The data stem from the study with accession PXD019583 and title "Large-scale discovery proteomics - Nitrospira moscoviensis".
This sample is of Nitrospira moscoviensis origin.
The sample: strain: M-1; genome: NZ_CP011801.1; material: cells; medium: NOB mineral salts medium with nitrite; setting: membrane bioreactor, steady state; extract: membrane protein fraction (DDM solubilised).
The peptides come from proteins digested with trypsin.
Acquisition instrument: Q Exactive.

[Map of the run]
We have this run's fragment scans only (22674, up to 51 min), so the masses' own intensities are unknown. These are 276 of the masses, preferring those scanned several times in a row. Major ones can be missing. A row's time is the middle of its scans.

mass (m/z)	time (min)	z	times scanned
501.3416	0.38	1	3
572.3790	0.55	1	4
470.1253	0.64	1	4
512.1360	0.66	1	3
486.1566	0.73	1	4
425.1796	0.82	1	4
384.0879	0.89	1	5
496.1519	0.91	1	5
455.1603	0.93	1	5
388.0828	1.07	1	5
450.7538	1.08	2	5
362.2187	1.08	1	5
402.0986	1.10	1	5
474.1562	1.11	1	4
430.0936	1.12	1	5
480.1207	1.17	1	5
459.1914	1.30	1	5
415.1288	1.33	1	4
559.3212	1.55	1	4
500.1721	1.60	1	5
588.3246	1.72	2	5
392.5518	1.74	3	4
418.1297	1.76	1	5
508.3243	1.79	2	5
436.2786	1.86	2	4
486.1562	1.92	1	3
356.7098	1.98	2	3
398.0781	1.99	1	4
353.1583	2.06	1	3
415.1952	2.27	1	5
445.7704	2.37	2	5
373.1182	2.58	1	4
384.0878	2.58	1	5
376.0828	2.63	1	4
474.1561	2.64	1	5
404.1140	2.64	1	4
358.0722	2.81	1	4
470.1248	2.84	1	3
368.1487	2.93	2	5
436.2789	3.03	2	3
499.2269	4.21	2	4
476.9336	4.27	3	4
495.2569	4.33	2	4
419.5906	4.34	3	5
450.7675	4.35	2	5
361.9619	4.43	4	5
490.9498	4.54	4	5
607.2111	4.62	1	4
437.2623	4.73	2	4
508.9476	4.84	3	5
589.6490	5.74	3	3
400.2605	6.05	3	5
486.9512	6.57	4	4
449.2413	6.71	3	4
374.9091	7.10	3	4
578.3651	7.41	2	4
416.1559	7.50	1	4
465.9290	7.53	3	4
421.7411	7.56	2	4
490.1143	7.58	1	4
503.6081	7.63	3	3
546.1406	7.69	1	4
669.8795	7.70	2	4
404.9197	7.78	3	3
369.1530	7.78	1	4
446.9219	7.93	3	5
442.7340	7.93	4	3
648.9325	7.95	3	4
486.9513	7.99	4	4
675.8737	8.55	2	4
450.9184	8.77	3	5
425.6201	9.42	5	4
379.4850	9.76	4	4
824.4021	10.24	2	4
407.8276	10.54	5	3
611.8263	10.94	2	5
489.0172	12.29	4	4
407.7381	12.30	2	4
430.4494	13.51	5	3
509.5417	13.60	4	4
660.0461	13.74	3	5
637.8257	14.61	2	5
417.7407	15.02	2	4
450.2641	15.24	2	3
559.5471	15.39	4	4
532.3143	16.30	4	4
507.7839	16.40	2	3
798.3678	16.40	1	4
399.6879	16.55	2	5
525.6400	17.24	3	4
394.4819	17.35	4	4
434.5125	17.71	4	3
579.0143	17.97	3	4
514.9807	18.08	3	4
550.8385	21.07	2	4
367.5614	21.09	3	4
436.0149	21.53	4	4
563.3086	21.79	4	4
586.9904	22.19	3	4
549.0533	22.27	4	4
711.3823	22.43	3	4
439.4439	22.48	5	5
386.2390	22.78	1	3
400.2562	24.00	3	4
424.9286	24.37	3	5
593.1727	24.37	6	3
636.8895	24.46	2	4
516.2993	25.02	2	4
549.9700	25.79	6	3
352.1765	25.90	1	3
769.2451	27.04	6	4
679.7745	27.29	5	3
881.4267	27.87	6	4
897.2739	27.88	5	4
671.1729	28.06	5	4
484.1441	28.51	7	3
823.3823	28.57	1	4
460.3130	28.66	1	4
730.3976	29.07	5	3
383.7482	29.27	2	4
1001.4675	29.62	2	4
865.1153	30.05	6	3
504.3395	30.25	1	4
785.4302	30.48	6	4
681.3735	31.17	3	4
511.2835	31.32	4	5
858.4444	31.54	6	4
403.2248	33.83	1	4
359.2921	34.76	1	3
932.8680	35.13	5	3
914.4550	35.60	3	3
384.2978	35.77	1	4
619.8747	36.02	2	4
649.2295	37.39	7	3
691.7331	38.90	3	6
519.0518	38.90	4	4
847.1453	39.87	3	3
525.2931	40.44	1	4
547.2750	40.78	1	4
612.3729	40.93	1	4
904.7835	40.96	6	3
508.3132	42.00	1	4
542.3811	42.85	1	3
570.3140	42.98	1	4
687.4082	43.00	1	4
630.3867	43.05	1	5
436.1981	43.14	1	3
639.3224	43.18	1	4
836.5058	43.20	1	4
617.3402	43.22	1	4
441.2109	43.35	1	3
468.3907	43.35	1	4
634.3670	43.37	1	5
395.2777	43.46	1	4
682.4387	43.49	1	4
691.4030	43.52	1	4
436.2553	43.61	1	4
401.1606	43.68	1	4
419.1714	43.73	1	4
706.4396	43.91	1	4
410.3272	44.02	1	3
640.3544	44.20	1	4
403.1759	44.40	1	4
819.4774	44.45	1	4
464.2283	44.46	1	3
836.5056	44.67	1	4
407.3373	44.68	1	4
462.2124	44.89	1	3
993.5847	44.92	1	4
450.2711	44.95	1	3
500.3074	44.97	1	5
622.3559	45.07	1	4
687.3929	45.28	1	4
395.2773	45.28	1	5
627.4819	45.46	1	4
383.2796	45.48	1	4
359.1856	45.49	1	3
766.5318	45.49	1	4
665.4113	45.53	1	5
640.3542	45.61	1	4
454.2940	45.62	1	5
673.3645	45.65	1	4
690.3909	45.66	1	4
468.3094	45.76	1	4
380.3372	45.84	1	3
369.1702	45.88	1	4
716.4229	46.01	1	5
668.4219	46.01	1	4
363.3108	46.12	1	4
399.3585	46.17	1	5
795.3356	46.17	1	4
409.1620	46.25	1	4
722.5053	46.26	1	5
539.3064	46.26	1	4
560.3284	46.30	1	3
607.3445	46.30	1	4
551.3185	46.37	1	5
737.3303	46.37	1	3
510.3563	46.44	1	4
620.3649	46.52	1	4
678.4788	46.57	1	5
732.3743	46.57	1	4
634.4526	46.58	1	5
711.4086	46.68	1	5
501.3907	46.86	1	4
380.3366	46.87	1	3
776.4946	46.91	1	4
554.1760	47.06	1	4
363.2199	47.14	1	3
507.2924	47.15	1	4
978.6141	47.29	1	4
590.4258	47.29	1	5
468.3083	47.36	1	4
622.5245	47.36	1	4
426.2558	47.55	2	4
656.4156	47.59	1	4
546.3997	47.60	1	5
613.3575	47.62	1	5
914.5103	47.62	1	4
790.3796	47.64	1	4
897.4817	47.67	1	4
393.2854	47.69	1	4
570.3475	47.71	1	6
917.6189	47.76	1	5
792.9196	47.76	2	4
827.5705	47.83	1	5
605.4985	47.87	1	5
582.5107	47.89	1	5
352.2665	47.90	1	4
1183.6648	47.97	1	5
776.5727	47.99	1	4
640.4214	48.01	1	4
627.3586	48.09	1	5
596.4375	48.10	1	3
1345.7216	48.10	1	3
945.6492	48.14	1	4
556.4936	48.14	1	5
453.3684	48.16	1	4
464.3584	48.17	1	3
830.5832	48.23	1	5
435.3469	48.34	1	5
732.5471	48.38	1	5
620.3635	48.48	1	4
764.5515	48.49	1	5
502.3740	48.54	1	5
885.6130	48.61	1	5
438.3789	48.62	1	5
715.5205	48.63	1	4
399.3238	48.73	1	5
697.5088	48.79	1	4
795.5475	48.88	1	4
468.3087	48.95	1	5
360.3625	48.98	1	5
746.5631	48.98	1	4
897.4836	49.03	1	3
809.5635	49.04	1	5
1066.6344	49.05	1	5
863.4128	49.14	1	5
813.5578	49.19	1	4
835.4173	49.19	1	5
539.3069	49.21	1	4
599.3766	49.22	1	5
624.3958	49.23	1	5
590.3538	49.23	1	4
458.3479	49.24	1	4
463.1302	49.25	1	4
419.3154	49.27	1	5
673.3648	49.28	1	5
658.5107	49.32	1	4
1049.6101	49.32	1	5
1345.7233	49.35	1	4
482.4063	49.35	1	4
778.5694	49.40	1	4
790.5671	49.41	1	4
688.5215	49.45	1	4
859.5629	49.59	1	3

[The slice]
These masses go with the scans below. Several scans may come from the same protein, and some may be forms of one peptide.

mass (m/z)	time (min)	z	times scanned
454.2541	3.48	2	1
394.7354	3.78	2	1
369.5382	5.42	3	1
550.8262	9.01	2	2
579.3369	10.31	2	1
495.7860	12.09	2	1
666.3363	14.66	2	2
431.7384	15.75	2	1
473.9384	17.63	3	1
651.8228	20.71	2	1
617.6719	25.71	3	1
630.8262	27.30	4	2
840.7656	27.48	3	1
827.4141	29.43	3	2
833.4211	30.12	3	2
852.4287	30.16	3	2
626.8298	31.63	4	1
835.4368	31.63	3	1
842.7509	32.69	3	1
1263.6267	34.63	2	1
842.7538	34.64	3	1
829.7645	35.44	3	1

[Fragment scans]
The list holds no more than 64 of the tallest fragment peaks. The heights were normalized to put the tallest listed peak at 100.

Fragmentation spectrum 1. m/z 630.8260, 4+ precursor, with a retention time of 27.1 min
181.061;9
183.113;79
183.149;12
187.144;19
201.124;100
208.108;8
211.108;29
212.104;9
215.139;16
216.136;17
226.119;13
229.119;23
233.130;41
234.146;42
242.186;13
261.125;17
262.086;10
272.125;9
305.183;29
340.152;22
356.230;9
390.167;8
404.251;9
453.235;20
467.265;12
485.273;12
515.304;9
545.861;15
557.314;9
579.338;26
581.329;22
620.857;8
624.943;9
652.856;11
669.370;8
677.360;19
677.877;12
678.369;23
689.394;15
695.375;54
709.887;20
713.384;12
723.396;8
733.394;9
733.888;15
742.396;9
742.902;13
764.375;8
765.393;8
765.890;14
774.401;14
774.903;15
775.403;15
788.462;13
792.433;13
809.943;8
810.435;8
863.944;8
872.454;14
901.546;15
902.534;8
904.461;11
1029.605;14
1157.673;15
Proposed peptide: EVELKNPYENM[Oxidation]GAQLVREVASK, probability 0.99
Identified fragments: 201.12 = a2 | 211.11 = b2-H2O | 212.10 = int(NP) | 216.14 = y2-H2O | 229.12 = b2 | 233.13 = int(PY-CO) | 234.15 = y2 | 242.19 = int(LK) | 261.13 = int(PY) | 262.09 = int(NM[Oxidation]) | 305.18 = y3 | 340.15 = b3-H2O | 356.23 = int(LKN) | 390.17 = int(PYE) | 404.25 = y4 | 453.24 = b4-H2O | 485.27 = int(ELKN) | 515.30 = y9^2 | 579.34 = y11^2 | 581.33 = b5-H2O | 620.86 = y12-CH4SO^2 | 652.86 = y12^2 | 677.88 = y13-CH4SO^2 | 689.39 = y6 | 695.38 = b6-H2O | 709.89 = y13^2 | 713.38 = b6 | 742.40 = y14-CH4SO^2 | 742.90 = y14-CH4SO^2 M+1 | 765.39 = y14-H2O^2 | 765.89 = y14-NH3^2 | 774.40 = y14^2 | 774.90 = y14^2 M+1 | 775.40 = y14^2 M+2 | 788.46 = y7 | 792.43 = b7-H2O | 810.44 = b7 | 872.45 = y16-CH4SO^2 | 901.55 = y8 | 904.46 = y16^2 | 1029.61 = y9 | 1157.67 = y11

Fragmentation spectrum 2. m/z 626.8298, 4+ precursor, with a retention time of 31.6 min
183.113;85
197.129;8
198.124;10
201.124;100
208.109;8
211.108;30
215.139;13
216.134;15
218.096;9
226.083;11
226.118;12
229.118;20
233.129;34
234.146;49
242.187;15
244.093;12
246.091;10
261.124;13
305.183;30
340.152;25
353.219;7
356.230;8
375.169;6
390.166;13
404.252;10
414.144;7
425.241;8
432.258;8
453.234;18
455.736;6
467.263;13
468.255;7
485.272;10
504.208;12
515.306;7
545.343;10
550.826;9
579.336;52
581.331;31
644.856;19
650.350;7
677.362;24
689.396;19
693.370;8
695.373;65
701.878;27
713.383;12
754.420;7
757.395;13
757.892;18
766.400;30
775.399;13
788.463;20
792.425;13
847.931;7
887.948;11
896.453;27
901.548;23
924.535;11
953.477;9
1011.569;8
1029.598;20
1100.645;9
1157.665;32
Against scan 1, this peptide measures about 15.98 Da lighter. Shared peaks include scan 1's y4, y6, y7, y8, y9, y9^2, y11 and y11^2. Shifted by that mass, divided by the ion's charge: that scan's y12^2 to 644.86, y13^2 to 701.88, y14^2 to 766.40, y16^2 to 896.45.
Proposed peptide: EVELKNPYENMGAQLVREVASK, probability 0.99
Identified fragments: 201.12 = a2 | 211.11 = b2-H2O | 216.13 = y2-H2O | 218.10 = int(NM-CO) | 226.08 = int(EN-H2O) | 229.12 = b2 | 233.13 = int(PY-CO) | 234.15 = y2 | 242.19 = int(LK) | 244.09 = int(EN) | 246.09 = int(NM) | 261.12 = int(PY) | 305.18 = y3 | 340.15 = b3-H2O | 356.23 = int(LKN) | 375.17 = int(NPY) | 390.17 = int(PYE) | 404.25 = y4 | 453.23 = b4-H2O | 468.26 = y13^3 | 485.27 = int(ELKN) | 504.21 = int(NPYE) | 515.31 = y9^2 | 550.83 = y10^2 | 579.34 = y11^2 | 581.33 = b5-H2O | 644.86 = y12^2 | 689.40 = y6 | 693.37 = y13-NH3^2 | 695.37 = b6-H2O | 701.88 = y13^2 | 713.38 = b6 | 757.40 = y14-H2O^2 | 757.89 = y14-NH3^2 | 766.40 = y14^2 | 788.46 = y7 | 792.43 = y21^3 | 847.93 = y15^2 | 887.95 = y16-NH3^2 | 896.45 = y16^2 | 901.55 = y8 | 953.48 = y17^2 | 1029.60 = y9 | 1100.65 = y10 | 1157.67 = y11

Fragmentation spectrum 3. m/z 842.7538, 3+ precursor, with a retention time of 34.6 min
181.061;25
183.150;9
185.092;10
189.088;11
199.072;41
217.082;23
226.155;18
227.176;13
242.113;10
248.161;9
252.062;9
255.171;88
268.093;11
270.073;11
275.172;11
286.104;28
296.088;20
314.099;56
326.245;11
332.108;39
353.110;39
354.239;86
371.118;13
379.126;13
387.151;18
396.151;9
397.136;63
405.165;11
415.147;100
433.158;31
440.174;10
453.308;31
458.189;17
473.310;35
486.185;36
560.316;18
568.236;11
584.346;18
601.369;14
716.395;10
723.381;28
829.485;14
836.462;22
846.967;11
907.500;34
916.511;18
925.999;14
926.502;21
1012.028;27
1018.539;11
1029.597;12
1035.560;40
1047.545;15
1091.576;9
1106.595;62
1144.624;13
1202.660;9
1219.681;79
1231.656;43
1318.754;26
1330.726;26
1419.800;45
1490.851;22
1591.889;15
Proposed peptide: [Formyl]-TSDTAGDGTTTATVLAQAIYREGAK, probability 0.90
Identified fragments: 189.09 = a2 | 199.07 = b2-H2O | 217.08 = b2 | 275.17 = y3 | 314.10 = b3-H2O | 332.11 = b3 | 405.17 = a4 | 415.15 = b4-H2O | 433.16 = b4 | 486.19 = b5-H2O | 560.32 = y5 | 723.38 = y6 | 836.46 = y7 | 846.97 = y16^2 | 907.50 = y8 | 926.00 = y18^2 | 926.50 = y18^2 M+1 | 1012.03 = y20^2 | 1018.54 = y9-NH3 | 1035.56 = y9 | 1047.55 = y21^2 | 1106.60 = y10 | 1202.66 = y11-NH3 | 1219.68 = y11 | 1318.75 = y12 | 1419.80 = y13 | 1490.85 = y14 | 1591.89 = y15

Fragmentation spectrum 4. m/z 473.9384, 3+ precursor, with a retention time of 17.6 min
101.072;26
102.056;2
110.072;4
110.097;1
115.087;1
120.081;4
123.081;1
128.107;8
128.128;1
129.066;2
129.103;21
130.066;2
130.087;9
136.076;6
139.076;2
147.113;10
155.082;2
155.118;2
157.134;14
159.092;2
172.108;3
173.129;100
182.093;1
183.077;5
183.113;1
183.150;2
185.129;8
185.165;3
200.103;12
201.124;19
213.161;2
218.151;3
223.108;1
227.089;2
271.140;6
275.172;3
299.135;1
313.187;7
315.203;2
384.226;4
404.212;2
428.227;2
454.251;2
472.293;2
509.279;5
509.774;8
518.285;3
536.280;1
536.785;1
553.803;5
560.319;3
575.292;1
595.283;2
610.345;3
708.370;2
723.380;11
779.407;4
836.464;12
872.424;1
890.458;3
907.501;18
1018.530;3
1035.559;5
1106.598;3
Relative to scan 3, this peptide measures about 1106.45 Da lighter. Recurring here: that scan's y3, y5, y6, y7, y8, y9 and y10.
Proposed peptide: TVLAQAIYREGAK, probability 0.99
Identified fragments: 101.07 = immonium Q | 102.06 = immonium E | 129.07 = int(GA) | 129.10 = y1-H2O | 130.09 = y1-NH3 | 136.08 = immonium Y | 147.11 = y1 | 157.13 = int(LA-CO) | 172.11 = int(AQ-CO) | 173.13 = a2 | 183.11 = b2-H2O | 185.13 = int(LA) | 185.17 = int(VL-CO) | 200.10 = int(AQ) | 201.12 = b2 | 213.16 = int(VL) | 218.15 = y2 | 271.14 = int(AQA) | 275.17 = y3 | 313.19 = int(LAQ) | 384.23 = int(LAQA) | 404.21 = y4 | 454.25 = y8^2 | 509.28 = y9-H2O^2 | 509.77 = y9-NH3^2 | 518.29 = y9^2 | 553.80 = y10^2 | 560.32 = y5 | 610.35 = y11^2 | 723.38 = y6 | 836.46 = y7 | 907.50 = y8 | 1018.53 = y9-NH3 | 1035.56 = y9 | 1106.60 = y10

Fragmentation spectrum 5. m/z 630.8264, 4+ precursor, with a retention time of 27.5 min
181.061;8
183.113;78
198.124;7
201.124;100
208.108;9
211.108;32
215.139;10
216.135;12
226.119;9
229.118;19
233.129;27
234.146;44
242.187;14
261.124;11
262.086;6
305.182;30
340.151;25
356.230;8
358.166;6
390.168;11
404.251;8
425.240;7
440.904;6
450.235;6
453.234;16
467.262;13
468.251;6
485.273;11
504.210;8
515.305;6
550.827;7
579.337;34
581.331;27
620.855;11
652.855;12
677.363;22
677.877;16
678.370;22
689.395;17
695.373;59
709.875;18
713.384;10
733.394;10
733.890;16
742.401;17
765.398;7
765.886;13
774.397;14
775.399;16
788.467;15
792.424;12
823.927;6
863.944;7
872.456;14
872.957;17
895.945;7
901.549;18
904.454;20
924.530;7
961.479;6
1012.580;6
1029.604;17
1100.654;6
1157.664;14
The same precursor as scan 1 and at about the same time. The peaks in common include that scan's y9, y9^2, y11, y11^2, y12^2, y13^2, y14^2 and y16^2.
Proposed peptide: EVELKNPYENM[Oxidation]GAQLVREVASK, probability 0.99
Identified fragments: 201.12 = a2 | 211.11 = b2-H2O | 216.14 = y2-H2O | 229.12 = b2 | 233.13 = int(PY-CO) | 234.15 = y2 | 242.19 = int(LK) | 261.12 = int(PY) | 262.09 = int(NM[Oxidation]) | 305.18 = y3 | 340.15 = b3-H2O | 356.23 = int(LKN) | 358.17 = b3 | 390.17 = int(PYE) | 404.25 = y4 | 453.23 = b4-H2O | 485.27 = int(ELKN) | 504.21 = int(NPYE) | 515.31 = y9^2 | 550.83 = y10^2 | 579.34 = y11^2 | 581.33 = b5-H2O | 620.86 = y12-CH4SO^2 | 652.86 = y12^2 | 677.88 = y13-CH4SO^2 | 689.40 = y6 | 695.37 = b6-H2O | 709.88 = y13^2 | 713.38 = b6 | 742.40 = y14-CH4SO^2 | 765.40 = y14-H2O^2 | 765.89 = y14-NH3^2 | 774.40 = y14^2 | 788.47 = y7 | 792.42 = b7-H2O | 872.46 = y16-CH4SO^2 | 872.96 = y16-CH4SO^2 M+1 | 895.95 = y16-NH3^2 | 901.55 = y8 | 904.45 = y16^2 | 961.48 = y17^2 | 1012.58 = y9-NH3 | 1029.60 = y9 | 1100.65 = y10 | 1157.66 = y11

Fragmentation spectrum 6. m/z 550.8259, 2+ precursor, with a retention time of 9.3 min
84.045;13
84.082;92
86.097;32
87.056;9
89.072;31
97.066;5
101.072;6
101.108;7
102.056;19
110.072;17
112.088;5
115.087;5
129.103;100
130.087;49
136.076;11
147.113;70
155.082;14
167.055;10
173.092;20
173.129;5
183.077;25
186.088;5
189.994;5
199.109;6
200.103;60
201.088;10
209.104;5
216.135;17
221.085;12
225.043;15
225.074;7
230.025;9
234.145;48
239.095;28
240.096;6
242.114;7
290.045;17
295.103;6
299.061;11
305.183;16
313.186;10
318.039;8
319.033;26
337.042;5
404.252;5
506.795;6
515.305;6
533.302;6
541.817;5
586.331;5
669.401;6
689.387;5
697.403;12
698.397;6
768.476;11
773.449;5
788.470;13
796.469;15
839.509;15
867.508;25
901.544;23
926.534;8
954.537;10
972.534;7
Compared with scan 2, this peptide measures about 1403.65 Da lighter. Shared peaks include that scan's y2, y3, y4, y6, y7, y8 and y9^2.
Proposed peptide: AQLVREVASK, probability 0.99
Identified fragments: 84.05 = immonium E-H2O | 84.08 = immonium K-NH3 | 86.10 = immonium L/I | 101.07 = immonium Q | 101.11 = immonium K | 102.06 = immonium E | 112.09 = immonium R-NH3 | 129.10 = y1-H2O | 130.09 = y1-NH3 | 147.11 = y1 | 183.08 = b2-NH3 | 200.10 = b2 | 216.14 = y2-H2O | 234.15 = y2 | 305.18 = y3 | 313.19 = b3 | 404.25 = y4 | 506.80 = y9-NH3^2 | 515.31 = y9^2 | 533.30 = y5 | 541.82 = parent-H2O^2 | 669.40 = a6 | 689.39 = y6 | 697.40 = b6 | 768.48 = a7 | 788.47 = y7 | 796.47 = b7 | 839.51 = a8 | 867.51 = b8 | 901.54 = y8 | 954.54 = b9

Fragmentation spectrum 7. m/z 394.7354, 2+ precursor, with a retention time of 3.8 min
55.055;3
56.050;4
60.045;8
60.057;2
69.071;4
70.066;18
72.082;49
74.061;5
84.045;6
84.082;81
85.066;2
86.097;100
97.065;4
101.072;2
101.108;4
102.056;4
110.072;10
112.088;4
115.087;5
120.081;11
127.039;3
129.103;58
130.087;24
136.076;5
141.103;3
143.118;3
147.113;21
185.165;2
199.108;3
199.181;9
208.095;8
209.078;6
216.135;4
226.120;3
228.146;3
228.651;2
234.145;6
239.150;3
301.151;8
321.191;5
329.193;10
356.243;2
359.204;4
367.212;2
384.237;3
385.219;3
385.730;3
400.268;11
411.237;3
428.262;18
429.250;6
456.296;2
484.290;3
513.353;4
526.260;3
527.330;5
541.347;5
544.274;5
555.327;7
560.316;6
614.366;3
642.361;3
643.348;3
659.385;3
Compared with scan 6, the neutral mass is about 312.18 Da lighter. The peaks in common include that scan's y1 and y2. Moved by the same mass: that scan's b6 to 385.22 (b3 here), b7 to 484.29 (b4 here), b8 to 555.33 (b5 here), b9 to 642.36 (b6 here).
Proposed peptide: VREVASK, probability 0.90
Identified fragments: 60.05 = immonium S | 72.08 = immonium V | 84.05 = immonium E-H2O | 84.08 = immonium K-NH3 | 101.11 = immonium K | 102.06 = immonium E | 112.09 = immonium R-NH3 | 129.10 = y1-H2O | 130.09 = y1-NH3 | 147.11 = y1 | 216.14 = y2-H2O | 234.15 = y2 | 239.15 = b2-NH3 | 367.21 = b3-H2O | 385.22 = b3 | 385.73 = parent-H2O^2 | 456.30 = a4 | 484.29 = b4 | 527.33 = a5 | 555.33 = b5 | 614.37 = a6 | 642.36 = b6

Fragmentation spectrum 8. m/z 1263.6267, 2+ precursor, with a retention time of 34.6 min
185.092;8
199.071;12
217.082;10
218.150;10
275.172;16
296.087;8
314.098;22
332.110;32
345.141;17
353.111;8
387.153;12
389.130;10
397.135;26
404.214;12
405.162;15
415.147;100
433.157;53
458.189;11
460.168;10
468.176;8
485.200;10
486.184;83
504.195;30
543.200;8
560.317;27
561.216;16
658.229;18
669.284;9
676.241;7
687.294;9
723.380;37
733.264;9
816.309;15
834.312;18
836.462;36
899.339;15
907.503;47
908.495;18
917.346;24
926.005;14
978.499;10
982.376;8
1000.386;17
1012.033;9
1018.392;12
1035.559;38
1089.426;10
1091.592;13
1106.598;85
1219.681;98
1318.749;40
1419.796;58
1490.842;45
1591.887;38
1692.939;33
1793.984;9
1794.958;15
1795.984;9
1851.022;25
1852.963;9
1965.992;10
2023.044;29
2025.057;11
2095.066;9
The same neutral mass as scan 3, at another charge and at about the same time. The peaks in common include that scan's y10, y11, y12, y13, y14, y15, y18^2 and y20^2.
Proposed peptide: [Formyl]-TSDTAGDGTTTATVLAQAIYREGAK, probability 0.90
Identified fragments: 199.07 = b2-H2O | 217.08 = b2 | 218.15 = y2 | 275.17 = y3 | 314.10 = b3-H2O | 332.11 = b3 | 345.14 = int(DTAG) | 404.21 = y4 | 405.16 = a4 | 415.15 = b4-H2O | 433.16 = b4 | 486.18 = b5-H2O | 504.20 = b5 | 543.20 = b6-H2O | 560.32 = y5 | 561.22 = b6 | 658.23 = b7-H2O | 676.24 = b7 | 723.38 = y6 | 733.26 = b8 | 816.31 = b9-H2O | 834.31 = b9 | 836.46 = y7 | 907.50 = y8 | 917.35 = b10-H2O | 926.01 = y18^2 | 1012.03 = y20^2 | 1018.39 = b11-H2O | 1035.56 = y9 | 1089.43 = b12-H2O | 1106.60 = y10 | 1219.68 = y11 | 1318.75 = y12 | 1419.80 = y13 | 1490.84 = y14 | 1591.89 = y15 | 1692.94 = y16 | 1793.98 = y17 | 2023.04 = y20

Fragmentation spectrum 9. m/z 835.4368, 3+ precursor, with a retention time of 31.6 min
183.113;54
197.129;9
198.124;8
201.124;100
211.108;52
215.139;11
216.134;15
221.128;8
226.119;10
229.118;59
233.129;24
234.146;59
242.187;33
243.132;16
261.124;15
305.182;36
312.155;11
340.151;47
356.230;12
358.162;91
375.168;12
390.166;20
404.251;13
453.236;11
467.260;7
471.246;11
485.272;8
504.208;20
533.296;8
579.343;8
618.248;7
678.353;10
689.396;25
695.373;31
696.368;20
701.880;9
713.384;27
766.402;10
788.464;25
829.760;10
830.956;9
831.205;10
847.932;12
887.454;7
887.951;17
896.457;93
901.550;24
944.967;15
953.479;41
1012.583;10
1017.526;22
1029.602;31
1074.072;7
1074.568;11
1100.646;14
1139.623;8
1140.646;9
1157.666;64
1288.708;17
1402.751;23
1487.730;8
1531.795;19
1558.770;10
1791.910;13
Same neutral mass as scan 2, in a different charge state and at about the same time. Recurring here: that scan's y10, y11, y11^2, y13^2, y14^2, y15^2, y16^2 and y17^2.
Proposed peptide: EVELKNPYENMGAQLVREVASK, probability 0.99
Identified fragments: 201.12 = a2 | 211.11 = b2-H2O | 216.13 = y2-H2O | 229.12 = b2 | 233.13 = int(PY-CO) | 234.15 = y2 | 242.19 = int(LK) | 261.12 = int(PY) | 305.18 = y3 | 340.15 = b3-H2O | 356.23 = int(LKN) | 358.16 = b3 | 375.17 = int(NPY) | 390.17 = int(PYE) | 404.25 = y4 | 453.24 = b4-H2O | 471.25 = b4 | 485.27 = int(ELKN) | 504.21 = int(NPYE) | 533.30 = y5 | 579.34 = y11^2 | 689.40 = y6 | 695.37 = b6-H2O | 701.88 = y13^2 | 713.38 = b6 | 766.40 = y14^2 | 788.46 = y7 | 829.76 = parent-NH3^3 | 847.93 = y15^2 | 887.45 = y16-H2O^2 | 887.95 = y16-NH3^2 | 896.46 = y16^2 | 901.55 = y8 | 944.97 = y17-NH3^2 | 953.48 = y17^2 | 1012.58 = y9-NH3 | 1017.53 = y18^2 | 1029.60 = y9 | 1074.07 = y19^2 | 1074.57 = y19^2 M+1 | 1100.65 = y10 | 1140.65 = y11-NH3 | 1157.67 = y11 | 1288.71 = y12 | 1402.75 = y13 | 1531.80 = y14 | 1791.91 = y16

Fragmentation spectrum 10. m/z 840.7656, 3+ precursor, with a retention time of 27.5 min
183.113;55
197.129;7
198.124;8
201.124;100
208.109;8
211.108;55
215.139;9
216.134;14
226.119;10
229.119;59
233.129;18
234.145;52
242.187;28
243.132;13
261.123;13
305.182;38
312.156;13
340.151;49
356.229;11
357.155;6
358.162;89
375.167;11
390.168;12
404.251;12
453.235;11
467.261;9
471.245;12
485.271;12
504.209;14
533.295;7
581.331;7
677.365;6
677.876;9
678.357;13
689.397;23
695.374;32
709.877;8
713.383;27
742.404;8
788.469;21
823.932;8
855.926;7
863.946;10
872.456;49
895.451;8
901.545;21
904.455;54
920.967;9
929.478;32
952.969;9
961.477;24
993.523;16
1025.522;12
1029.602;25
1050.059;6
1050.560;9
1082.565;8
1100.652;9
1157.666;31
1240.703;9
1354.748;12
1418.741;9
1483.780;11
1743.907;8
Same neutral mass as scan 1, in a different charge state and at about the same time. Shared peaks include that scan's y4, y6, y7, y8, y9, y11, y13^2 and y16^2.
Proposed peptide: EVELKNPYENM[Oxidation]GAQLVREVASK, probability 0.99
Identified fragments: 201.12 = a2 | 211.11 = b2-H2O | 215.14 = int(EL-CO) | 216.13 = y2-H2O | 229.12 = b2 | 233.13 = int(PY-CO) | 234.15 = y2 | 242.19 = int(LK) | 243.13 = int(EL) | 261.12 = int(PY) | 305.18 = y3 | 340.15 = b3-H2O | 356.23 = int(LKN) | 358.16 = b3 | 375.17 = int(NPY) | 390.17 = int(PYE) | 404.25 = y4 | 453.24 = b4-H2O | 471.25 = b4 | 485.27 = int(ELKN) | 504.21 = int(NPYE) | 533.30 = y5 | 581.33 = b5-H2O | 677.88 = y13-CH4SO^2 | 689.40 = y6 | 695.37 = b6-H2O | 709.88 = y13^2 | 713.38 = b6 | 788.47 = y7 | 823.93 = y15-CH4SO^2 | 855.93 = y15^2 | 872.46 = y16-CH4SO^2 | 895.45 = y16-H2O^2 | 901.55 = y8 | 904.46 = y16^2 | 929.48 = y17-CH4SO^2 | 952.97 = y17-NH3^2 | 961.48 = y17^2 | 993.52 = y18-CH4SO^2 | 1025.52 = y18^2 | 1029.60 = y9 | 1100.65 = y10 | 1157.67 = y11 | 1240.70 = y12-CH4SO | 1354.75 = y13-CH4SO | 1418.74 = y13 | 1483.78 = y14-CH4SO | 1743.91 = y16-CH4SO

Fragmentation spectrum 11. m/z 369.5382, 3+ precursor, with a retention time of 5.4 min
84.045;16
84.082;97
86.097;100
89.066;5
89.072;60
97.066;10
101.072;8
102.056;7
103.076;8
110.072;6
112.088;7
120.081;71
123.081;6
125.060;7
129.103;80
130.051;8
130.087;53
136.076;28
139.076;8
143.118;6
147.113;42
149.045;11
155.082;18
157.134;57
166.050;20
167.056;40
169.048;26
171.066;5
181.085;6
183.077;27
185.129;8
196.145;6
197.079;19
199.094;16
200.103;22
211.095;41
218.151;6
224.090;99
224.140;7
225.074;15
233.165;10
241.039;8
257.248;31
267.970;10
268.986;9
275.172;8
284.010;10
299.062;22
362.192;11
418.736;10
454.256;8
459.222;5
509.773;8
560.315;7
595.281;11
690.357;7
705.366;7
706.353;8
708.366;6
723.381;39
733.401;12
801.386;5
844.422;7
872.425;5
Against scan 4, this peptide measures about 313.20 Da lighter. The peaks in common include that scan's y1, y2, y3, y5, y6 and y8^2.
Proposed peptide: AQAIYREGAK, probability 0.99
Identified fragments: 84.05 = immonium E-H2O | 84.08 = immonium K-NH3 | 86.10 = immonium L/I | 101.07 = immonium Q | 102.06 = immonium E | 112.09 = immonium R-NH3 | 129.10 = y1-H2O | 130.09 = y1-NH3 | 136.08 = immonium Y | 147.11 = y1 | 183.08 = b2-NH3 | 200.10 = b2 | 218.15 = y2 | 275.17 = y3 | 362.19 = y6^2 | 418.74 = y7^2 | 454.26 = y8^2 | 509.77 = y9-NH3^2 | 560.32 = y5 | 705.37 = y6-H2O | 706.35 = y6-NH3 | 723.38 = y6 | 872.43 = b8-NH3

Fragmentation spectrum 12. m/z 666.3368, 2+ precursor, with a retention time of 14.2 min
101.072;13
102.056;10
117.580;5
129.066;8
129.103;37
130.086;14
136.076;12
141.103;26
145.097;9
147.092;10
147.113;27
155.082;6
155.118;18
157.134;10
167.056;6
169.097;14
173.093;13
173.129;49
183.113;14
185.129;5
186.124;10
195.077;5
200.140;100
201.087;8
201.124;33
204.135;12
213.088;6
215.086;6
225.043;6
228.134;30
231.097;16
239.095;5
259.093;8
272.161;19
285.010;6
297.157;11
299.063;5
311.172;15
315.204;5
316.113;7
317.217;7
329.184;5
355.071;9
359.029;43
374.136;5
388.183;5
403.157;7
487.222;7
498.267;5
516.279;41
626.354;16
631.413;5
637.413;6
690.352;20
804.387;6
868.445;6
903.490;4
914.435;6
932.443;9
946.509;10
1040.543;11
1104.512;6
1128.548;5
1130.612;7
Proposed peptide: unassigned

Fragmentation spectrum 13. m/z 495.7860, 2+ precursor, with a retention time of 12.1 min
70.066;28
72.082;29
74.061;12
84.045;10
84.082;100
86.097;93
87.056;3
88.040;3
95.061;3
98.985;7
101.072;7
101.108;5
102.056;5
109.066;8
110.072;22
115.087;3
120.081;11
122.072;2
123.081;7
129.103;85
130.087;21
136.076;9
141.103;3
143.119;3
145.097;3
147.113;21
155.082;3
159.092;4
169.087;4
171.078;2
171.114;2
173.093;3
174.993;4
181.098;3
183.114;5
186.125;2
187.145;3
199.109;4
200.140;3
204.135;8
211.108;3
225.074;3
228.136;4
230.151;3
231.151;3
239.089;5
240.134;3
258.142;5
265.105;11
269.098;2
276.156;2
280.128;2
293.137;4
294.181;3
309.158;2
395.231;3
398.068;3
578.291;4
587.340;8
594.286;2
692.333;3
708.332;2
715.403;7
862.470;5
Proposed peptide: KFGAPTIT[Formyl]K, probability 0.60; alternatively KFGAPT[Formyl]ITK, probability 0.05
Identified fragments for the first candidate: 70.07 = immonium P | 74.06 = immonium T | 84.08 = immonium K-NH3 | 86.10 = immonium L/I | 101.11 = a1 | 120.08 = immonium F | 129.10 = y1-H2O | 130.09 = y1-NH3 | 147.11 = y1 | 258.14 = y2-H2O | 276.16 = y2 | 587.34 = y5 | 862.47 = y8

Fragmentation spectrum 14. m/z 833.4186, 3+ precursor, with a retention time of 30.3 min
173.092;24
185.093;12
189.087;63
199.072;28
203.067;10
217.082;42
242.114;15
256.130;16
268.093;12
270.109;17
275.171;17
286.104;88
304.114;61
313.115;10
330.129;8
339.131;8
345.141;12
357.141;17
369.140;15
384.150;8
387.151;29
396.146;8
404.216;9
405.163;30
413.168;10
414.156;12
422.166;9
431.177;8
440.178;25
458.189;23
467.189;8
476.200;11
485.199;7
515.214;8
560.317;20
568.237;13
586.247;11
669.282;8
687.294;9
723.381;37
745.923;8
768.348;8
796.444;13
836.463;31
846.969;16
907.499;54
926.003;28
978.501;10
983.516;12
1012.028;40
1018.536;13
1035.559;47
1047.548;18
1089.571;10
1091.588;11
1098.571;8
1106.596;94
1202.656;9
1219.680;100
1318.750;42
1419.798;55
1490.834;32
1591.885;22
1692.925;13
Compared with scan 8, this peptide measures about 28.00 Da lighter. Recurring here: that scan's y11, y12, y13, y14, y15, y16, y18^2 and y20^2. Moved by the same mass: scan 8's b4 to 405.16, b5 to 476.20.
Proposed peptide: TSDTAGDGTTTATVLAQAIYREGAK, probability 0.99
Identified fragments: 173.09 = int(TA) | 189.09 = b2 | 199.07 = int(DT-H2O) | 203.07 = int(SD) | 217.08 = int(DT) | 275.17 = y3 | 286.10 = b3-H2O | 304.11 = b3 | 345.14 = int(DTAG) | 387.15 = b4-H2O | 404.22 = y4 | 405.16 = b4 | 458.19 = b5-H2O | 476.20 = b5 | 515.21 = b6-H2O | 560.32 = y5 | 723.38 = y6 | 745.92 = y14^2 | 796.44 = y15^2 | 836.46 = y7 | 846.97 = y16^2 | 907.50 = y8 | 926.00 = y18^2 | 983.52 = y19^2 | 1012.03 = y20^2 | 1018.54 = y9-NH3 | 1035.56 = y9 | 1047.55 = y21^2 | 1089.57 = y10-NH3 | 1106.60 = y10 | 1202.66 = y11-NH3 | 1219.68 = y11 | 1318.75 = y12 | 1419.80 = y13 | 1490.83 = y14 | 1591.89 = y15 | 1692.93 = y16

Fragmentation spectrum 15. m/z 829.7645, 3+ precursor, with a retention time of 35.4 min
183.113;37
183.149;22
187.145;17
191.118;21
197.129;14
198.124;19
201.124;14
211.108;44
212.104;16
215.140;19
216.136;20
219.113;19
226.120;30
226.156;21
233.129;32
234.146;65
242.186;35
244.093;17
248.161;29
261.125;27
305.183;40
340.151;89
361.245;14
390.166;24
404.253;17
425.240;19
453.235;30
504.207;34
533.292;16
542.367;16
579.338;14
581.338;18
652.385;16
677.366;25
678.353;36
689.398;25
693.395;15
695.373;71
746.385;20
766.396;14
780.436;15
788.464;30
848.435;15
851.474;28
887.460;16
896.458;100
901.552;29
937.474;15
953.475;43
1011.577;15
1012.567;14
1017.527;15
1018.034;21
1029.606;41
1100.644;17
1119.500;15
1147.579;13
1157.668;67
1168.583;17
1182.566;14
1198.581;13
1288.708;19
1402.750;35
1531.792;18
Proposed peptide: unknown

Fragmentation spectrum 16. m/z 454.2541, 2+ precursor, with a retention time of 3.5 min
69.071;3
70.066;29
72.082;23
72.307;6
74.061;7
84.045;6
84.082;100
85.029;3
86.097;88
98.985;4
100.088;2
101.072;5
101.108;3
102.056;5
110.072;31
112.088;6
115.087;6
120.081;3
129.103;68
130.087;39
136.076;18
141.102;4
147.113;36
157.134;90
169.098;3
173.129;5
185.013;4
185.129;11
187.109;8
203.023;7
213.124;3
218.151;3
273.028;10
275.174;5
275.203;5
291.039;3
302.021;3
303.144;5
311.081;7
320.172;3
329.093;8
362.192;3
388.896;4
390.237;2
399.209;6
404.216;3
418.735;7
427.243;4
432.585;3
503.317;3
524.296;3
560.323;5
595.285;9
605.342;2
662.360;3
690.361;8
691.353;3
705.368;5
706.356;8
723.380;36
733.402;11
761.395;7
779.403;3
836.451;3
Compared with scan 11, the neutral mass is about 199.10 Da lighter. The peaks in common include that scan's y1, y2, y3, y5, y6, y6^2 and y7^2.
Proposed peptide: AIYREGAK, probability 0.99
Identified fragments: 84.05 = immonium E-H2O | 84.08 = immonium K-NH3 | 86.10 = immonium L/I | 101.11 = immonium K | 102.06 = immonium E | 112.09 = immonium R-NH3 | 129.10 = y1-H2O | 130.09 = y1-NH3 | 136.08 = immonium Y | 147.11 = y1 | 157.13 = a2 | 185.13 = b2 | 218.15 = y2 | 275.17 = y3 | 320.17 = int(YR) | 362.19 = y6^2 | 404.22 = y4 | 418.74 = y7^2 | 560.32 = y5 | 662.36 = a6 | 690.36 = b6 | 705.37 = y6-H2O | 706.36 = y6-NH3 | 723.38 = y6 | 733.40 = a7 | 761.40 = b7 | 836.45 = y7

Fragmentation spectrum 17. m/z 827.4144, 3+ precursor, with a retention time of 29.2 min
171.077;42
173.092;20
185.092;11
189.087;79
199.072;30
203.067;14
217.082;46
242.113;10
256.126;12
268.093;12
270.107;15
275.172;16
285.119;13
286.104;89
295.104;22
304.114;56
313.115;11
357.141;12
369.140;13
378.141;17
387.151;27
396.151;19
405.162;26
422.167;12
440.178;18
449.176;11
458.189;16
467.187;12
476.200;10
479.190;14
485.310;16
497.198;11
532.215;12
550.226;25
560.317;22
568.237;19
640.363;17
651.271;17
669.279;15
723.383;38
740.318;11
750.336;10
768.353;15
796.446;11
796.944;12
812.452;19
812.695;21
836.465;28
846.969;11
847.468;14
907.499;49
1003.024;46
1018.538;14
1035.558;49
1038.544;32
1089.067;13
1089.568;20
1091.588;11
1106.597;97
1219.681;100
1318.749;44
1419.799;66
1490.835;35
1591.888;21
Compared with scan 14, the neutral mass is about 18.01 Da lighter. Shared peaks include scan 14's y10, y11, y12, y13, y14, y15, y15^2 and y16^2. Shifted by that mass, divided by the ion's charge: that scan's y20^2 to 1003.02, y21^2 to 1038.54.
Proposed peptide: TSDTAGD[Dehydrated]GTTTATVLAQAIYREGAK, probability 0.70; alternatively TSDTAGDGT[Dehydrated]TTATVLAQAIYREGAK, probability 0.15
Identified fragments for the first candidate: 171.08 = b2-H2O | 173.09 = int(TA) | 189.09 = b2 | 199.07 = int(DT-H2O) | 203.07 = int(SD) | 217.08 = int(DT) | 275.17 = y3 | 286.10 = b3-H2O | 304.11 = b3 | 313.12 = int(GD[Dehydrated]GT) | 357.14 = int(D[Dehydrated]GTT) | 387.15 = b4-H2O | 405.16 = b4 | 458.19 = b5-H2O | 476.20 = b5 | 560.32 = y5 | 723.38 = y6 | 796.45 = y15^2 | 796.94 = y15^2 M+1 | 836.47 = y7 | 846.97 = y16^2 | 847.47 = y16^2 M+1 | 907.50 = y8 | 1003.02 = y20^2 | 1018.54 = y9-NH3 | 1035.56 = y9 | 1038.54 = y21^2 | 1089.07 = y22^2 | 1089.57 = y10-NH3 | 1106.60 = y10 | 1219.68 = y11 | 1318.75 = y12 | 1419.80 = y13 | 1490.84 = y14 | 1591.89 = y15

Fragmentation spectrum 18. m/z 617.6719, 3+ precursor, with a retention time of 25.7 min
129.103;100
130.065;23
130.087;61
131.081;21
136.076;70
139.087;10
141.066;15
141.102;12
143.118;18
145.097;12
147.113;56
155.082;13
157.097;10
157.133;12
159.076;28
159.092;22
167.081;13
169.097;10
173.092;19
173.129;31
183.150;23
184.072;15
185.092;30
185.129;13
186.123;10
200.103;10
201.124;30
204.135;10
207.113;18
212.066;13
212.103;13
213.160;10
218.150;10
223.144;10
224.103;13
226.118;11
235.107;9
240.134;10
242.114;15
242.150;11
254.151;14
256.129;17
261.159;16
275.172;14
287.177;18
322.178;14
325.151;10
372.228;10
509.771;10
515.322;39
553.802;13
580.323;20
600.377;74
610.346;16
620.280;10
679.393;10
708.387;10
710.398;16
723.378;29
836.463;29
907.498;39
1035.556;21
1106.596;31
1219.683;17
Compared with scan 4, this peptide measures about 431.20 Da heavier. The peaks in common include that scan's y3, y6, y7, y8, y9, y10, y10^2 and y11^2.
Proposed peptide: GTTTATVLAQAIYREGAK, probability 0.99
Identified fragments: 129.10 = y1-H2O | 130.09 = y1-NH3 | 131.08 = a2 | 136.08 = immonium Y | 141.07 = b2-H2O | 145.10 = int(TA-CO) | 147.11 = y1 | 155.08 = int(TA-H2O) | 157.13 = int(LA-CO) | 159.08 = b2 | 173.09 = int(TA) | 185.13 = int(LA) | 200.10 = int(AQ) | 201.12 = y2-NH3 | 213.16 = int(VL) | 218.15 = y2 | 242.11 = b3-H2O | 275.17 = y3 | 509.77 = y9-NH3^2 | 553.80 = y10^2 | 610.35 = y11^2 | 710.40 = y13^2 | 723.38 = y6 | 836.46 = y7 | 907.50 = y8 | 1035.56 = y9 | 1106.60 = y10 | 1219.68 = y11

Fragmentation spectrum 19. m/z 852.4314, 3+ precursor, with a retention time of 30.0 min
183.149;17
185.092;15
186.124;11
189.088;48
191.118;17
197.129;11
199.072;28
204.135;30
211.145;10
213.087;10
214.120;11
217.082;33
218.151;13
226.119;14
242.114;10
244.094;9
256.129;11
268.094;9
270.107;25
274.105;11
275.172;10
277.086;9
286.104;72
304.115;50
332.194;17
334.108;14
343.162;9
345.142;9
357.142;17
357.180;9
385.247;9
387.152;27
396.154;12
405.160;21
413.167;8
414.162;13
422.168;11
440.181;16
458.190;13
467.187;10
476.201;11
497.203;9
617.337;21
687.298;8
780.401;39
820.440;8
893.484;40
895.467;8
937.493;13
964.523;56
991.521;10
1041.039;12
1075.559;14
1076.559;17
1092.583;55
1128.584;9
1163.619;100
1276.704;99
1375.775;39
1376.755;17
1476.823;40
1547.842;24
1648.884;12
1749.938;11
Compared with scan 14, the neutral mass is about 57.04 Da heavier. Shared peaks include that scan's b2, b3, b4 and b5. Moved by the same mass: scan 14's y7 to 893.48, y8 to 964.52, y9 to 1092.58, y10 to 1163.62, y11 to 1276.70.
Proposed peptide: TSDTAGDGTTTATVLAQAIYREGAK[Carbamidomethyl], probability 0.70
Identified fragments: 186.12 = y1-H2O | 189.09 = b2 | 199.07 = int(DT-H2O) | 204.14 = y1 | 217.08 = int(DT) | 244.09 = int(AGD) | 274.11 = int(DGT) | 275.17 = y2 | 286.10 = b3-H2O | 304.12 = b3 | 332.19 = y3 | 345.14 = int(DTAG) | 385.25 = int(ATVL) | 387.15 = b4-H2O | 405.16 = b4 | 458.19 = b5-H2O | 476.20 = b5 | 617.34 = y5 | 780.40 = y6 | 893.48 = y7 | 964.52 = y8 | 1075.56 = y9-NH3 | 1076.56 = y9-NH3 M+1 | 1092.58 = y9 | 1163.62 = y10 | 1276.70 = y11 | 1375.78 = y12 | 1476.82 = y13 | 1547.84 = y14 | 1749.94 = y16

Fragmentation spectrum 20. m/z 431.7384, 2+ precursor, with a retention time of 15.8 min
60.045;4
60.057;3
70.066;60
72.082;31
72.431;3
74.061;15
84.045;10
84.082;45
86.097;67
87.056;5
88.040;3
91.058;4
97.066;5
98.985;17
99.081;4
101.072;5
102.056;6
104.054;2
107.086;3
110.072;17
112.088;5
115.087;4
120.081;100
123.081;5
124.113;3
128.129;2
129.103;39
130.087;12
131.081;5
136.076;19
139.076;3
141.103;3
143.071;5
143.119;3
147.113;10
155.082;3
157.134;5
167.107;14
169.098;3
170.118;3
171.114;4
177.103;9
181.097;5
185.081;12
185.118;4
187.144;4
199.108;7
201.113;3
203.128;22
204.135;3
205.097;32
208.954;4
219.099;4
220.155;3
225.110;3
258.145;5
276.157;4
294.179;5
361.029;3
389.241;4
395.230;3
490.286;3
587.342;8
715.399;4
Proposed peptide: FGAPTIT[Formyl]K, probability 0.75
Identified fragments: 70.07 = immonium P | 74.06 = immonium T | 84.08 = immonium K-NH3 | 86.10 = immonium L/I | 120.08 = immonium F | 129.10 = y1-H2O | 130.09 = y1-NH3 | 141.10 = int(AP-CO) | 147.11 = y1 | 169.10 = int(AP) | 171.11 = int(PT-CO) | 177.10 = a2 | 181.10 = int(PT-H2O) | 199.11 = int(PT) | 205.10 = b2 | 258.15 = y2-H2O | 276.16 = y2 | 389.24 = y3 | 490.29 = y4 | 587.34 = y5 | 715.40 = y7

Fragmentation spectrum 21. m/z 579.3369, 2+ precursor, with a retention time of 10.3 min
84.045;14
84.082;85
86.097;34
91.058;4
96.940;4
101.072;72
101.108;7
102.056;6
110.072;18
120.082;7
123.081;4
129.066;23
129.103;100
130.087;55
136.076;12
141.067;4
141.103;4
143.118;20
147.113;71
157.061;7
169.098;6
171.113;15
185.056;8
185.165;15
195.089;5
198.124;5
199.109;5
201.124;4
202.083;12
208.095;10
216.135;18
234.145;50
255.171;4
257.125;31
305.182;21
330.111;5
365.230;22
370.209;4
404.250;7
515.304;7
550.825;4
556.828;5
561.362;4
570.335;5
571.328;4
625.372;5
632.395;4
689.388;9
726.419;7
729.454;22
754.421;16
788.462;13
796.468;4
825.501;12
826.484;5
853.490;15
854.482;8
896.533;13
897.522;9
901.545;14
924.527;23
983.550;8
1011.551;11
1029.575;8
Relative to scan 6, the neutral mass is about 57.02 Da heavier. The peaks in common include scan 6's y1, y2, y3, y4, y6, y7, y8 and y9^2. Moved by the same mass: that scan's b2 to 257.13 (b3 here), b3 to 370.21 (b4 here), b6 to 754.42 (b7 here), b7 to 853.49 (b8 here), b8 to 924.53 (b9 here).
Proposed peptide: GAQLVREVASK, probability 0.99
Identified fragments: 84.05 = immonium E-H2O | 84.08 = immonium K-NH3 | 86.10 = immonium L/I | 101.07 = a2 | 101.11 = immonium K | 102.06 = immonium E | 129.07 = b2 | 129.10 = y1-H2O | 130.09 = y1-NH3 | 143.12 = int(VA-CO) | 147.11 = y1 | 171.11 = int(VA) | 216.14 = y2-H2O | 234.15 = y2 | 257.13 = b3 | 305.18 = y3 | 370.21 = b4 | 404.25 = y4 | 515.30 = y9^2 | 550.83 = y10^2 | 570.34 = parent-H2O^2 | 625.37 = b6 | 689.39 = y6 | 754.42 = b7 | 788.46 = y7 | 853.49 = b8 | 896.53 = a9 | 901.55 = y8 | 924.53 = b9 | 1011.55 = b10

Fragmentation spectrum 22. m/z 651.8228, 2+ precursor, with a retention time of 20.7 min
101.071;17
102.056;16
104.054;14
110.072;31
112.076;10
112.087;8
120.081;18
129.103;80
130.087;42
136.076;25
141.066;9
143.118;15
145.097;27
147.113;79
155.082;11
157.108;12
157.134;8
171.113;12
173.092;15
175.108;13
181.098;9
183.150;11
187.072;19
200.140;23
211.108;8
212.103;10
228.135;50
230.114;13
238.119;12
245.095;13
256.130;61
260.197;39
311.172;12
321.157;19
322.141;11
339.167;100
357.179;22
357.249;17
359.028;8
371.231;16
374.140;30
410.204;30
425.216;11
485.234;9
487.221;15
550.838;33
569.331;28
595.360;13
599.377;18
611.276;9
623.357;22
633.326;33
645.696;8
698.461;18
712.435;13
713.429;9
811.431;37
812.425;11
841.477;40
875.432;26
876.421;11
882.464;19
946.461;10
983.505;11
Proposed peptide: [Formyl]-NITAGANPM[Oxidation]EIK, probability 0.85
Identified fragments: 102.06 = immonium E | 104.05 = immonium M | 129.10 = y1-H2O | 130.09 = y1-NH3 | 147.11 = y1 | 212.10 = int(TAG-H2O) | 228.14 = a2 | 230.11 = int(TAG) | 238.12 = b2-H2O | 256.13 = b2 | 260.20 = y2 | 339.17 = b3-H2O | 357.18 = b3 | 371.23 = y3-H2O | 374.14 = int(PM[Oxidation]E) | 410.20 = b4-H2O | 485.23 = b5 | 487.22 = int(PM[Oxidation]EI) | 569.33 = y5-CH4SO | 633.33 = y5 | 811.43 = y8-CH4SO | 875.43 = y8 | 882.46 = y9-CH4SO | 946.46 = y9

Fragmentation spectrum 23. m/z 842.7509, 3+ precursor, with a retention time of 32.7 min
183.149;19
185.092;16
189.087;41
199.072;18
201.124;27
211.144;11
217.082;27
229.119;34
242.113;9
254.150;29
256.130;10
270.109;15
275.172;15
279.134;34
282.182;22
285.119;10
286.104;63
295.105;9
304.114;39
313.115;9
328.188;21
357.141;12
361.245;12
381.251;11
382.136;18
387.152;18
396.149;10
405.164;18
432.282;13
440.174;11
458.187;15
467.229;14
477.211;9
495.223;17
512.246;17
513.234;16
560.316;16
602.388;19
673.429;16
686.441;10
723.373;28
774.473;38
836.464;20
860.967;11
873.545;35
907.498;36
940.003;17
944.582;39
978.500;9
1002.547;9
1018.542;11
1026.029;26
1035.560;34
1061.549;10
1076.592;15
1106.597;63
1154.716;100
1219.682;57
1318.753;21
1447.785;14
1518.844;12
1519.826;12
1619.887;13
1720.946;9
Same neutral mass as scan 8, at another charge, but 2 min earlier. A modification may sit on another residue here, which would move the fragments between the two sites. Shared peaks include that scan's y5, y6, y7, y8, y9, y10, y11 and y12.
Proposed peptide: TSDTAGDGTTTAT[Formyl]VLAQAIYREGAK, probability 0.85
Identified fragments: 189.09 = b2 | 199.07 = int(DT-H2O) | 201.12 = y2-NH3 | 217.08 = int(DT) | 229.12 = int(T[Formyl]V) | 275.17 = y3 | 286.10 = b3-H2O | 304.11 = b3 | 387.15 = b4-H2O | 405.16 = b4 | 458.19 = b5-H2O | 560.32 = y5 | 723.37 = y6 | 836.46 = y7 | 860.97 = y16^2 | 907.50 = y8 | 940.00 = y18^2 | 1018.54 = y9-NH3 | 1026.03 = y20^2 | 1035.56 = y9 | 1061.55 = y21^2 | 1106.60 = y10 | 1219.68 = y11 | 1318.75 = y12 | 1447.79 = y13 | 1518.84 = y14 | 1619.89 = y15 | 1720.95 = y16

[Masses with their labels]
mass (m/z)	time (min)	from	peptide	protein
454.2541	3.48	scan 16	AIYREGAK	groEL
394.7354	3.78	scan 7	VREVASK	groEL
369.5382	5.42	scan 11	AQAIYREGAK	groEL
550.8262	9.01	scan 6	AQLVREVASK	groEL
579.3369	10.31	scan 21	GAQLVREVASK	groEL
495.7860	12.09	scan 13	KFGAPTIT[Formyl]K (uncertain)	groEL, if the peptide is right
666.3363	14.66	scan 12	unknown	-
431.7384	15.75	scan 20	FGAPTIT[Formyl]K (uncertain)	groEL, if the peptide is right
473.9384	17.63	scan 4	TVLAQAIYREGAK	groEL
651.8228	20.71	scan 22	[Formyl]-NITAGANPM[Oxidation]EIK	groEL
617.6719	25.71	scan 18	GTTTATVLAQAIYREGAK	groEL
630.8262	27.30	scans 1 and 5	EVELKNPYENM[Oxidation]GAQLVREVASK	groEL
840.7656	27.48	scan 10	EVELKNPYENM[Oxidation]GAQLVREVASK	groEL
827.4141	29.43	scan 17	TSDTAGD[Dehydrated]GTTTATVLAQAIYREGAK (uncertain)	groEL, if the peptide is right
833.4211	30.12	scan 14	TSDTAGDGTTTATVLAQAIYREGAK	groEL
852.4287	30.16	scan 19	TSDTAGDGTTTATVLAQAIYREGAK[Carbamidomethyl] (uncertain)	groEL, if the peptide is right
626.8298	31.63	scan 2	EVELKNPYENMGAQLVREVASK	groEL
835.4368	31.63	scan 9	EVELKNPYENMGAQLVREVASK	groEL
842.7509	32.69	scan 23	TSDTAGDGTTTAT[Formyl]VLAQAIYREGAK	groEL
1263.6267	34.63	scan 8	[Formyl]-TSDTAGDGTTTATVLAQAIYREGAK	groEL
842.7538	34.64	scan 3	[Formyl]-TSDTAGDGTTTATVLAQAIYREGAK	groEL
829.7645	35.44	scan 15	unknown	-

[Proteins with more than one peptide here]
- Scans 1, 2, 3, 4, 5, 6, 7, 8, 9, 10, 11, 14, 16, 18, 21, 22 and 23: 10 peptides of Chaperonin GroEL (groEL, A0A0K2G9S5). These scans cover residues 58-116 of its 545 residues. Scans 13, 17, 19 and 20 may belong here too.